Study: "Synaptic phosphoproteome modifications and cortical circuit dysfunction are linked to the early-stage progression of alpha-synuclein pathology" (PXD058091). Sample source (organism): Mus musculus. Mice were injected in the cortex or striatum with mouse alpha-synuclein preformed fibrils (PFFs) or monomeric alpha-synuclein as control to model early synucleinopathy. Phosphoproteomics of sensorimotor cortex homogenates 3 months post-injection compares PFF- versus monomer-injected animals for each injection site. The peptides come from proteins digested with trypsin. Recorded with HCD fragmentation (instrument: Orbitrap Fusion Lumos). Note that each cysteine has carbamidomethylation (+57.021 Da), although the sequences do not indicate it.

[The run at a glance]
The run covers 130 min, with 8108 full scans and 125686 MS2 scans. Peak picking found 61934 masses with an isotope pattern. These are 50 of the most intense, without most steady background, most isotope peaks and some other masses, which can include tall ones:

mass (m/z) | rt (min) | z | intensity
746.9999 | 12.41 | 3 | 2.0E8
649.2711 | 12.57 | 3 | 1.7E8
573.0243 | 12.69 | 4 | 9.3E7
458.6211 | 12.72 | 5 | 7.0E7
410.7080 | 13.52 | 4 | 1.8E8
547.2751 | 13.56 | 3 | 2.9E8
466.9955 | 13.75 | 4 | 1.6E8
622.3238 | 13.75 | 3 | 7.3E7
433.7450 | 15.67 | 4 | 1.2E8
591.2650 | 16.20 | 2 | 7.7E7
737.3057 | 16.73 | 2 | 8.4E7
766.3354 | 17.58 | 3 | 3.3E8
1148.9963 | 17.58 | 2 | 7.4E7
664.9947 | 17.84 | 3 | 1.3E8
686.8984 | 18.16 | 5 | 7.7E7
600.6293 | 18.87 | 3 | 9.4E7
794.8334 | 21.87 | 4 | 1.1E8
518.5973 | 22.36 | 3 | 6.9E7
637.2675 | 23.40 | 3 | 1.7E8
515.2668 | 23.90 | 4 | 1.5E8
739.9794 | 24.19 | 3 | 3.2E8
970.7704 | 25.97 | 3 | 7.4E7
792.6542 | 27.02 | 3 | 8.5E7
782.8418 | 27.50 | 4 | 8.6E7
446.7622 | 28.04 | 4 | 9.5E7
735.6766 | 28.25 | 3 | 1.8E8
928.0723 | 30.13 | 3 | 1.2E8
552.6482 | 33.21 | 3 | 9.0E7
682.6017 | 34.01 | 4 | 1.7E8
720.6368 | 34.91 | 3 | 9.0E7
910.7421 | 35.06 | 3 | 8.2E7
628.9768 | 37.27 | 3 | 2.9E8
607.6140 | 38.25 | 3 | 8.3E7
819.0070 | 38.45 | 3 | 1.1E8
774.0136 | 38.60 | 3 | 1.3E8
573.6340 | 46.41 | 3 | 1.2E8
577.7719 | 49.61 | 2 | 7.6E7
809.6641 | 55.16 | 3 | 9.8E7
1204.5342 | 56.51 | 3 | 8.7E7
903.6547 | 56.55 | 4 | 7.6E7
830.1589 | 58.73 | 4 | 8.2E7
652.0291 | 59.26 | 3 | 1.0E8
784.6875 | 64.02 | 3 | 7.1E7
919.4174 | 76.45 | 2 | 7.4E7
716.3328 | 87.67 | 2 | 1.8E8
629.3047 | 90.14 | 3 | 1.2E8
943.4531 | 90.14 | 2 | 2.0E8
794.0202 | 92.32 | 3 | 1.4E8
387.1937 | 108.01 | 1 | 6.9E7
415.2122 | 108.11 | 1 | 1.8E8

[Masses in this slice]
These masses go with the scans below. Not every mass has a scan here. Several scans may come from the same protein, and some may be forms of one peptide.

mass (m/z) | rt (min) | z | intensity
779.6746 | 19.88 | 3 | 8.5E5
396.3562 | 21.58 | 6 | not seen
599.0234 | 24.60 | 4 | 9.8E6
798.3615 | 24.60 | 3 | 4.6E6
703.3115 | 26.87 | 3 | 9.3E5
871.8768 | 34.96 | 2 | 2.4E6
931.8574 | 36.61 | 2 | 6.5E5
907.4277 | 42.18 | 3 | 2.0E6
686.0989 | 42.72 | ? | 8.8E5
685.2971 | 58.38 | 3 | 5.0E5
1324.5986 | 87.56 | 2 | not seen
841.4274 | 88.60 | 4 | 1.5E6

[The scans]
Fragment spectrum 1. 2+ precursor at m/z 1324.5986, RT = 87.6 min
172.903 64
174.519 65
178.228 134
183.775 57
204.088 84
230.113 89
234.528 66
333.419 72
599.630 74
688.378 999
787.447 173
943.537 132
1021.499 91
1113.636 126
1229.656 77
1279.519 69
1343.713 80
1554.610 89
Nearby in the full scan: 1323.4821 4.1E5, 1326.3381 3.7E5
Explained peaks: y(6) 688.378, y(7) 787.447, y(9) 943.537, y(11) 1113.636
Rank 1: ISDSDIS(+79.97)DYEVDDGIGVVPPVGYR selected as M+1
Estimated probability: 15%
Other contenders: ISDS(+79.97)DISDYEVDDGIGVVPPVGYR selected as M+1 [15%]; IS(+79.97)DSDISDYEVDDGIGVVPPVGYR selected as M+1 [15%]; ISDSDISDY(+79.97)EVDDGIGVVPPVGYR selected as M+1 [10%]
The fragments leave the site open.
Protein: Regulating synaptic membrane exocytosis protein 1 (Rims1, Q99NE5), if the peptide is right

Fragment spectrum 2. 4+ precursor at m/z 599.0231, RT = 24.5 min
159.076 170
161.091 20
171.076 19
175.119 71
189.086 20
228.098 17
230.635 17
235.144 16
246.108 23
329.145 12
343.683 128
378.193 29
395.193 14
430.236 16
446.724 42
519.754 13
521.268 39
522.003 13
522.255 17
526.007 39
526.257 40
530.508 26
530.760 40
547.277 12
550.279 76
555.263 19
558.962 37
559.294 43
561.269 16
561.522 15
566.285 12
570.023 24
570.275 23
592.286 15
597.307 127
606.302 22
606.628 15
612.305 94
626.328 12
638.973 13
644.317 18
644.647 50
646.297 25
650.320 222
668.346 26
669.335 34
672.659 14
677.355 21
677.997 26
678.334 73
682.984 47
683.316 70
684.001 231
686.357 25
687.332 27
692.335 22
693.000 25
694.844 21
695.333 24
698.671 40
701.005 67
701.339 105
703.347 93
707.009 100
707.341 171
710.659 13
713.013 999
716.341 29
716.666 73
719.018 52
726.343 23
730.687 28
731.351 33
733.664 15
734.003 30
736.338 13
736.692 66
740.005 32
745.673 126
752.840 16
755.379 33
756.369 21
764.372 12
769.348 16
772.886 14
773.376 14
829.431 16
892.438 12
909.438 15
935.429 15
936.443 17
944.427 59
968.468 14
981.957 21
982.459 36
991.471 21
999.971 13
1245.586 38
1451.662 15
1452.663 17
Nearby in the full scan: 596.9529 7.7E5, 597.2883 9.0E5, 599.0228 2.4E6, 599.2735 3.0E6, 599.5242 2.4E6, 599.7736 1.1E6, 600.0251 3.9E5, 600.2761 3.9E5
Explained peaks: b(2) 159.076, y(1) 175.119, b(3)-H2O 228.098, y(3)²⁺ 230.635, b(3) 246.108, b(4)-H2O 329.145, y(5)²⁺ 343.683, y(6)-H3PO4²⁺ 378.193, y(7)-H3PO4²⁺ 446.724, y(10)-H3PO4²⁺ 597.307, y(10)²⁺ 646.297, y(5)-H2O 668.346, y(5)-NH3 669.335, y(16)³⁺ 682.984, y(16)³⁺ iso1 683.316, y(5) 686.357, y(12)-H3PO4²⁺ 703.347, y(17)³⁺ 716.666, y(18)³⁺ 745.673, y(6)-H3PO4 755.379, y(19)³⁺ 769.348, y(7)-H3PO4 892.438
Rank 1: SASTNCLRPDTSLHS(+79.97)PERER
Estimated probability: 99%
Protein: Regulating synaptic membrane exocytosis protein 1 (Rims1, Q99NE5)

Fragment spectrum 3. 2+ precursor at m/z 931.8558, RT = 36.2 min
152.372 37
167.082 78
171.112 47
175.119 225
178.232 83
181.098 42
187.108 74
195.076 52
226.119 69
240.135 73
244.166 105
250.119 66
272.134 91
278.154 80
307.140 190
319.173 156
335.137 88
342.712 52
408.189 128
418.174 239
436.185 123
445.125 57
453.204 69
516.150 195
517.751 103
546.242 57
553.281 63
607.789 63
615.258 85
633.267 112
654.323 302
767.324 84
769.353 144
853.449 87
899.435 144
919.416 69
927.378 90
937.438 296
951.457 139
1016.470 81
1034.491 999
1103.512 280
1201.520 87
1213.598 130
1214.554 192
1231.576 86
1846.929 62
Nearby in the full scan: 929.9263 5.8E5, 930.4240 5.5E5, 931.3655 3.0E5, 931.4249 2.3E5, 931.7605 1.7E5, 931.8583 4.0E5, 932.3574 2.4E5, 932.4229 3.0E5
Explained peaks: y(1) 175.119, y(3) 319.173, b(4)-H3PO4 335.137, b(5)-H3PO4 436.185, b(5)-H2O 516.150, y(10)²⁺ 517.751, y(5) 553.281, y(6) 654.323, y(7) 769.353, y(9)-H2O 919.416, y(9) 937.438, y(10)-H2O 1016.470, y(10) 1034.491, y(11)-H3PO4 1103.512, y(12)-H3PO4 1231.576
Rank 1: (-17.03)-QGS(+79.97)PTQS(+79.97)PPADTSFGSR
Estimated probability: 90%
Other contenders: (-17.03)-QGSPT(+79.97)QS(+79.97)PPADTSFGSR [10%]
The fragments leave the site open.
Protein: Regulating synaptic membrane exocytosis protein 1 (Rims1, Q99NE5)

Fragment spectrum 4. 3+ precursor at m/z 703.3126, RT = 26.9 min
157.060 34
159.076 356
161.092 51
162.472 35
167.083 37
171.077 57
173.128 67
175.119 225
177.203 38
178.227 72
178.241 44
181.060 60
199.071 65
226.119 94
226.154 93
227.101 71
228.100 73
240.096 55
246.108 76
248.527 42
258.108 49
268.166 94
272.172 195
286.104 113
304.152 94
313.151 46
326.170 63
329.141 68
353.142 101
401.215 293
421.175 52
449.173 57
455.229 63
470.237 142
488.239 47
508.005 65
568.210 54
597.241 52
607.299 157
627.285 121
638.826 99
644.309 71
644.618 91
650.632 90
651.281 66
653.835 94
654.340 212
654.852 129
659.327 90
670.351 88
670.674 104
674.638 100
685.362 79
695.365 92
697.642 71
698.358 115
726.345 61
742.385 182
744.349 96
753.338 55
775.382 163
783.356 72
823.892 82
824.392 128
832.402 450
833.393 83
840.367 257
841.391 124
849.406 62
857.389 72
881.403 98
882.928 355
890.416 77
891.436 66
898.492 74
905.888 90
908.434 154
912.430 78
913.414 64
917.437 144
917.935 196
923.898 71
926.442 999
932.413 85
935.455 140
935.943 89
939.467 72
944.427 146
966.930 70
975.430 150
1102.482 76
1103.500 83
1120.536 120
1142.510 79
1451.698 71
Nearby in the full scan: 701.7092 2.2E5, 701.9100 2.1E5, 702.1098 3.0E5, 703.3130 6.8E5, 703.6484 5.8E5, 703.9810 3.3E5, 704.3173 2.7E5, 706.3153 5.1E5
Relative to scan 2, this peptide measures about 285.15 Da lighter. Recurring here: scan 2's b(2), b(3) and y(1). Shifted by that mass: scan 2's y(5) to 401.215 (y(3) here).
Explained peaks: b(2) 159.076, y(1) 175.119, int(PE) 227.101, b(3)-H2O 228.100, b(3) 246.108, y(5)-H3PO4²⁺ 304.152, b(4)-H2O 329.141, y(5)²⁺ 353.142, y(3) 401.215, y(4)-H3PO4 470.237, y(4) 568.210, y(5)-H3PO4 607.299, y(11)-H3PO4²⁺ 638.826, y(12)-H3PO4²⁺ 695.365, prec-NH3³⁺ 697.642, y(12)²⁺ 744.349, y(13)-H3PO4²⁺ 775.382, y(14)-H3PO4²⁺ 832.402, y(15)-H3PO4²⁺ 882.928, b(8) 890.416, y(16)-H3PO4²⁺ 926.442, y(16)²⁺ 975.430, b(10) 1102.482, y(10)-H3PO4 1120.536
Rank 1: SASTNCLRPDTSLHS(+79.97)PER
Estimated probability: 99%
Protein: Regulating synaptic membrane exocytosis protein 1 (Rims1, Q99NE5)

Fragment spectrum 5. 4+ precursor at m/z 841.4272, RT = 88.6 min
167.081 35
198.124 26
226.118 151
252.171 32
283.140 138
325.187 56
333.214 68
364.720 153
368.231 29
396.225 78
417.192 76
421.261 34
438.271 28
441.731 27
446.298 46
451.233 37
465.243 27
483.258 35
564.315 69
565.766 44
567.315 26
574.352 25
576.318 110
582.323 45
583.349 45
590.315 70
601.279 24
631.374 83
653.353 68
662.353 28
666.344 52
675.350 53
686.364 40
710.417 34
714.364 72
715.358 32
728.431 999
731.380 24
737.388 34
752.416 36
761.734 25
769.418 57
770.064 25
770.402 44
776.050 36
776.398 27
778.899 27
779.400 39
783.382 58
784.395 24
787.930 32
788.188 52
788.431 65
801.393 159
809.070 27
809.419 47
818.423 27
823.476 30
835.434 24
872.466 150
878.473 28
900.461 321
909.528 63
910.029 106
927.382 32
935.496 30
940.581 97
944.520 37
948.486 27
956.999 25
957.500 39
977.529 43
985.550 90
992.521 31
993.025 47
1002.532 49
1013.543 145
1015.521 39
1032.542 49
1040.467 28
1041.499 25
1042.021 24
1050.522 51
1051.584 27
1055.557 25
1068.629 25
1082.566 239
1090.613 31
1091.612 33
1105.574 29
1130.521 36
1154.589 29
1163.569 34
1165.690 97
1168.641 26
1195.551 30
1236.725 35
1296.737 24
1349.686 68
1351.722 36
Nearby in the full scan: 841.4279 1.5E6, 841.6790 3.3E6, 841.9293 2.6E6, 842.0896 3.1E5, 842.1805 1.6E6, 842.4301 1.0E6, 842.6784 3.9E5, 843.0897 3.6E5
Explained peaks: int(PQ-CO) 198.124, int(PQ) 226.118, int(PGQ) 283.140, int(PQV) 325.187, y(3) 333.214, y(7)²⁺ 364.720, int(APQV) 396.225, b(3) 417.192, y(8)²⁺ 421.261, int(PQVL) 438.271, b(8)-H2O²⁺ 441.731, y(4) 446.298, int(PGQLS) 483.258, y(5) 574.352, int(PGALKD) 582.323, y(11)²⁺ 583.349, b(11)-H3PO4²⁺ 590.315, b(5) 601.279, y(6) 631.374, y(19)³⁺ 662.353, a(6) 686.364, y(7)-H2O 710.417, b(6) 714.364, y(7) 728.431, b(7)-H2O 783.382, b(7) 801.393, y(16)-H2O²⁺ 823.476, a(8) 872.466, b(8) 900.461, y(18)²⁺ 909.528, y(18)²⁺ iso1 910.029, y(9) 940.581, a(9) 985.550, y(19)²⁺ 993.025, b(9) 1013.543, b(20)-H3PO4²⁺ 1050.522, y(10) 1068.629, b(10)-H3PO4 1082.566, y(11) 1165.690, y(12) 1236.725
Rank 1: MERPSISVIS(+79.97)PTS(+79.97)PGALKDAPQVLPGQLSVK
Estimated probability: 95%
Protein: Regulating synaptic membrane exocytosis protein 1 (Rims1, Q99NE5)

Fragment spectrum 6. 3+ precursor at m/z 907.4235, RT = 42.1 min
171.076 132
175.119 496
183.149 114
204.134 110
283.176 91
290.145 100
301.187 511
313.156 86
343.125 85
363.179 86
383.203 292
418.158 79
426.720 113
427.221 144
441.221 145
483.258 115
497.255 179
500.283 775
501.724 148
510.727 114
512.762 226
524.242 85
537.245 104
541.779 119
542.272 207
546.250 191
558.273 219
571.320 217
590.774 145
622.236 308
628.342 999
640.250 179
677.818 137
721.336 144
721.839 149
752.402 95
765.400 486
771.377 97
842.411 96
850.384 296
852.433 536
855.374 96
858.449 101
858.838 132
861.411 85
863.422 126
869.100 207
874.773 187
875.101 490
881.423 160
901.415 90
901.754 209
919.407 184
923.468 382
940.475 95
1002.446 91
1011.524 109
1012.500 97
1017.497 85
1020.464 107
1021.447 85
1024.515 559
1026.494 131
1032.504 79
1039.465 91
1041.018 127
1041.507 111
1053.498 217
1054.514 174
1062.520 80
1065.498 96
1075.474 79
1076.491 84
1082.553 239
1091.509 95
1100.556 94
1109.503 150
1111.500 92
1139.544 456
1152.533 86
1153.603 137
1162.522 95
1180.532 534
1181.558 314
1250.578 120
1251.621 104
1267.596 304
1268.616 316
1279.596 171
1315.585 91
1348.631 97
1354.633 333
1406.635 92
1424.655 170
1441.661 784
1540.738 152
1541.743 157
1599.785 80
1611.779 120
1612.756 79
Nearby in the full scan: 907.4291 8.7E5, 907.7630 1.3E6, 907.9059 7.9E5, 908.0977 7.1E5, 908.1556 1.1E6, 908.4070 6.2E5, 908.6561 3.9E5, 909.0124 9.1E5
Explained peaks: y(1) 175.119, y(2) 290.145, int(HGAP) 363.179, y(7)²⁺ 383.203, int(SSQD) 418.158, y(8)²⁺ 426.720, b(4)-H3PO4 441.221, y(4)-NH3 483.258, y(4) 500.283, b(9)-H2O²⁺ 510.727, y(10)²⁺ 512.762, b(11)-H3PO4²⁺ 541.779, b(5)-H3PO4 542.272, b(10)-H2O²⁺ 546.250, y(5) 571.320, b(11)²⁺ 590.774, b(5)-H2O 622.236, y(6) 628.342, b(5) 640.250, y(13)²⁺ 677.818, y(14)²⁺ 721.336, y(14)²⁺ iso1 721.839, b(7)-H3PO4 752.402, y(7) 765.400, b(7) 850.384, y(8) 852.433, prec-H3PO4³⁺ 874.773, prec-H3PO4³⁺ iso1 875.101, prec-H2O³⁺ 901.415, prec-NH3³⁺ 901.754, b(8)-H2O 919.407, y(9) 923.468, b(9)-H3PO4 940.475, b(10)-H3PO4 1011.524, y(10) 1024.515, b(21)-H3PO4²⁺ 1026.494, y(21)-NH3²⁺ 1032.504, y(21)²⁺ 1041.018, b(21)²⁺ 1075.474, b(11)-H3PO4 1082.553, b(10) 1109.503, y(11) 1139.544, a(11) 1152.533, b(11)-H2O 1162.522, b(11) 1180.532, y(12)-NH3 1250.578, y(12) 1267.596, b(12) 1279.596, b(13)-H2O 1348.631, y(13) 1354.633, y(14)-NH3 1424.655, y(14) 1441.661, y(15) 1540.738, y(15) iso1 1541.743, y(16) 1611.779
Rank 1: SRS(+79.97)QTPLSTAAVSSQDTASHGAPLDR
Estimated probability: 80%
Other contenders: S(+79.97)RSQTPLSTAAVSSQDTASHGAPLDR [5%]
The fragments leave the site open.
Protein: Regulating synaptic membrane exocytosis protein 1 (Rims1, Q99NE5)

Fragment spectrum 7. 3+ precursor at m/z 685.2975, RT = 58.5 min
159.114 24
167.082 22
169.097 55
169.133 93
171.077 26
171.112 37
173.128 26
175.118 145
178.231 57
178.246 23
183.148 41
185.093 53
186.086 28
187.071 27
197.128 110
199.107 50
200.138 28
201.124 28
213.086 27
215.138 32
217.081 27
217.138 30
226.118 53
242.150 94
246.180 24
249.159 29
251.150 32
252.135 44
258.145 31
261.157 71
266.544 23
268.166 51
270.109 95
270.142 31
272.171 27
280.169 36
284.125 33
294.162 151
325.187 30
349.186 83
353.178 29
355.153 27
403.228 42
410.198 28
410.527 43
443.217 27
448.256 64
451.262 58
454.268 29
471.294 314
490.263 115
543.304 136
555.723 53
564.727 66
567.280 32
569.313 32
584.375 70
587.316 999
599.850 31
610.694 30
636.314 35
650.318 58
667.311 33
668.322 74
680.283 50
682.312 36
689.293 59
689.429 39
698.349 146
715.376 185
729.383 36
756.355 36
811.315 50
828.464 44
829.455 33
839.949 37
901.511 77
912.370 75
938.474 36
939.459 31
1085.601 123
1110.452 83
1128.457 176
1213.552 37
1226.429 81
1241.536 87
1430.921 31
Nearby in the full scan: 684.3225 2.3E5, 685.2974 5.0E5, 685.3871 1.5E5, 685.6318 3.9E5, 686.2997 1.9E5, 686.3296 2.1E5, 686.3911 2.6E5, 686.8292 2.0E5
Explained peaks: int(PS-H2O) 167.082, int(SL-CO) 173.128, y(1) 175.118, int(PS) 185.093, int(SL) 201.124, int(SE) 217.081, int(QP) 226.118, int(LQ) 242.150, int(LH) 251.150, b(3)-H3PO4 270.109, y(5)²⁺ 294.162, y(6)-H2O²⁺ 349.186, y(3) 403.228, y(4) 490.263, b(10)-H3PO4²⁺ 564.727, y(5)-H2O 569.313, y(5) 587.316, b(6)-H3PO4 680.283, y(6)-NH3 698.349, y(6) 715.376, b(7)-H3PO4 811.315, y(7) 828.464, b(8)-H3PO4 912.370, b(10)-H3PO4 1128.457, b(10) 1226.429, b(11)-H3PO4 1241.536
Rank 1: S(+79.97)AECLHMTSELQPSLDR
Estimated probability: 98%
Protein: Regulating synaptic membrane exocytosis protein 1 (Rims1, Q99NE5)

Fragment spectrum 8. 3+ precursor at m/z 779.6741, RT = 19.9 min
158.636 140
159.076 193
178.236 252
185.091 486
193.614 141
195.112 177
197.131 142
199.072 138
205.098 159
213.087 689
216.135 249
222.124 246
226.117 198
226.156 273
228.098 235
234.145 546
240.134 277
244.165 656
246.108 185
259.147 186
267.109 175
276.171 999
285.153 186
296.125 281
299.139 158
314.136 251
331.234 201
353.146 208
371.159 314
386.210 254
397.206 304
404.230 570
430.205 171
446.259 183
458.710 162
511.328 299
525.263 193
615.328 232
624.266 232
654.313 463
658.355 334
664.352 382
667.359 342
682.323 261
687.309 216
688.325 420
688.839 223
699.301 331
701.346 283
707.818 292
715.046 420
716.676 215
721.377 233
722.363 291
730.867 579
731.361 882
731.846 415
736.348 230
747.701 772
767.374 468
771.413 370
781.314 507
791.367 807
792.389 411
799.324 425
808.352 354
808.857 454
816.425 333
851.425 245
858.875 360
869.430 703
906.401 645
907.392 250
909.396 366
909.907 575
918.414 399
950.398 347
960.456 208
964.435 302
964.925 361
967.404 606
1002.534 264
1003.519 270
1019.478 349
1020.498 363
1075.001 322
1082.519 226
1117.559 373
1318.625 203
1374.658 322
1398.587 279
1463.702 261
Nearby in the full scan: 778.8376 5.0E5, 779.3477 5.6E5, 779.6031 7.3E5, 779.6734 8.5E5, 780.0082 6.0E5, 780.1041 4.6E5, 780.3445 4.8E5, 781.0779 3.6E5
Explained peaks: b(3)-H2O²⁺ 193.614, y(2)-H2O 216.135, int(TGS-H2O) 228.098, y(2) 234.145, int(TGS) 246.108, b(2)-NH3 259.147, b(2) 276.171, y(3) 397.206, b(3) 404.230, y(4) 525.263, y(5) 654.313, y(11)²⁺ 682.323, y(6) 791.367, y(7) 906.401, y(17)-H3PO4²⁺ 918.414, y(17)²⁺ 967.404, y(8) 1019.478
Rank 1: FKQTTGSGS(+79.97)SQELDHEQYSK
Estimated probability: 25%
Other contenders: FKQTTGSGSS(+79.97)QELDHEQYSK [25%]; FKQTTGS(+79.97)GSSQELDHEQYSK [20%]; FKQT(+79.97)TGSGSSQELDHEQYSK [10%]
The fragments leave the site open.
Protein: Regulating synaptic membrane exocytosis protein 1 (Rims1, Q99NE5)

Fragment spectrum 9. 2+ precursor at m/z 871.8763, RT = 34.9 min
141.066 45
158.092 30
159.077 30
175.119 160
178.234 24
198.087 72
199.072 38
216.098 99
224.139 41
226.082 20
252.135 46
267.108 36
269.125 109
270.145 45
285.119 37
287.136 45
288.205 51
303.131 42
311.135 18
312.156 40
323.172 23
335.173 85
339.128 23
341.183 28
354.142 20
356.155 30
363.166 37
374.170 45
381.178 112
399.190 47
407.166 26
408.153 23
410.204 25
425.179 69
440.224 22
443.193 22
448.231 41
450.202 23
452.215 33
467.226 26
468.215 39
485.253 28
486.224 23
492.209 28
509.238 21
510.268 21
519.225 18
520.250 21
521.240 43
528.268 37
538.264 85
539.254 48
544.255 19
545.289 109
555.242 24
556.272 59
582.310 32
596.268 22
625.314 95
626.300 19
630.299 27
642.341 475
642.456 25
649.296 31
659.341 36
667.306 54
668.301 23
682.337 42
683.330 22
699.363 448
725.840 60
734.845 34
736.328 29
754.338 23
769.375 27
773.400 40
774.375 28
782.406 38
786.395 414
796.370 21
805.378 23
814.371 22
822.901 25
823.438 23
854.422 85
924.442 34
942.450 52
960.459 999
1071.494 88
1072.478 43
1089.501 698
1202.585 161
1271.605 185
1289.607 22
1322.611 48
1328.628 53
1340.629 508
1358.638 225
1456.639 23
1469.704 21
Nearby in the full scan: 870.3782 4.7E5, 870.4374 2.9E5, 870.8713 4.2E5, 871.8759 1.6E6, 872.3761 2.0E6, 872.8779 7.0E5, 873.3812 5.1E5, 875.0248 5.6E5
Explained peaks: b(2)-H2O 141.066, y(1)-NH3 158.092, b(2) 159.077, y(1) 175.119, int(SQ-H2O) 198.087, int(SQ) 216.098, int(GPP) 252.135, b(3)-H2O 269.125, int(SQS-H2O) 285.119, b(3) 287.136, y(2) 288.205, int(SQS) 303.131, b(4)-H2O 356.155, b(4) 374.170, b(5)-H3PO4 443.193, y(3) 448.231, y(4) 545.289, b(6)-H3PO4 556.272, y(5)-NH3 625.314, y(5) 642.341, y(6)-NH3 682.337, y(6) 699.363, y(7)-NH3 769.375, y(7) 786.395, y(9)-H2O 942.450, y(9) 960.459, y(10)-H2O 1071.494, y(10)-NH3 1072.478, y(10) 1089.501, y(11) 1202.585, y(12)-H3PO4 1271.605, y(13)-H3PO4 1358.638
Rank 1: ASQSS(+79.97)LESSSGPPCIR
Estimated probability: 90%
Other contenders: ASQS(+79.97)SLESSSGPPCIR [5%]
The fragments leave the site open.
Protein: Regulating synaptic membrane exocytosis protein 1 (Rims1, Q99NE5)

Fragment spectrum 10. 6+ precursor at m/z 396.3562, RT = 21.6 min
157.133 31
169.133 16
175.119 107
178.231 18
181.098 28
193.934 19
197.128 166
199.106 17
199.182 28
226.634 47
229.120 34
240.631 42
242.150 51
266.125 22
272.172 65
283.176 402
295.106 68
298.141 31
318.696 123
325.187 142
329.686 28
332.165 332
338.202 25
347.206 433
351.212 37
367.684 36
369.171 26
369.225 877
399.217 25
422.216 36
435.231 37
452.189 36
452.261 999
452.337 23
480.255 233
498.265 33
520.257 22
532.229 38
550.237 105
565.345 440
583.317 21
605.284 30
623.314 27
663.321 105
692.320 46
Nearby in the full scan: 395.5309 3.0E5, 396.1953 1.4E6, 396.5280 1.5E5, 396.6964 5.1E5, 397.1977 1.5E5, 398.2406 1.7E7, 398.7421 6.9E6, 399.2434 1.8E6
Explained peaks: y(1) 175.119, b(4)²⁺ 240.631, b(2) 242.150, y(2) 272.172, b(5)²⁺ 298.141, b(3)-H2O 325.187, y(5)²⁺ 332.165, a(4) 452.261, b(4) 480.255, y(5) 663.321
Rank 1: LQTHDESSLPLPQPS(+79.97)PFM(+15.99)PR
Estimated probability: 45%
Other contenders: LQTHDESS(+79.97)LPLPQPSPFM(+15.99)PR [30%]; LQTHDES(+79.97)SLPLPQPSPFM(+15.99)PR [15%]
The fragments leave the site open.
Protein: Regulating synaptic membrane exocytosis protein 1 (Rims1, Q99NE5)

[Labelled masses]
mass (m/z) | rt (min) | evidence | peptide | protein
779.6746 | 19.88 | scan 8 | FKQTTGSGS(+79.97)SQELDHEQYSK (site uncertain) | Rims1
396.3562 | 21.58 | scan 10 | LQTHDESSLPLPQPS(+79.97)PFM(+15.99)PR (site uncertain) | Rims1
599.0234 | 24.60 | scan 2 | SASTNCLRPDTSLHS(+79.97)PERER | Rims1
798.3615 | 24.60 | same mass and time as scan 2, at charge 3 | SASTNCLRPDTSLHS(+79.97)PERER | Rims1
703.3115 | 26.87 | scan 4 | SASTNCLRPDTSLHS(+79.97)PER | Rims1
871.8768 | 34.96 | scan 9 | ASQSS(+79.97)LESSSGPPCIR (site uncertain) | Rims1
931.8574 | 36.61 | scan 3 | (-17.03)-QGS(+79.97)PTQS(+79.97)PPADTSFGSR (site uncertain) | Rims1
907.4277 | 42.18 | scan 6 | SRS(+79.97)QTPLSTAAVSSQDTASHGAPLDR (site uncertain) | Rims1
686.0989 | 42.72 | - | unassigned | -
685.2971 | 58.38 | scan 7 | S(+79.97)AECLHMTSELQPSLDR | Rims1
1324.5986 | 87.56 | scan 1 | ISDSDIS(+79.97)DYEVDDGIGVVPPVGYR selected as M+1 (only a guess) | Rims1, if the peptide is right
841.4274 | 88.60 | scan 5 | MERPSISVIS(+79.97)PTS(+79.97)PGALKDAPQVLPGQLSVK | Rims1

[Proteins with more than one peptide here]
- Scans 2, 3, 4, 5, 6, 7, 8, 9 and 10: 9 peptides of Regulating synaptic membrane exocytosis protein 1 (Rims1, Q99NE5). These scans cover residues 239-264, 554-584, 702-721, 866-882, 885-904, 1021-1037, 1073-1092 and 1447-1462 of its 1463 residues. Scan 1 may belong here too.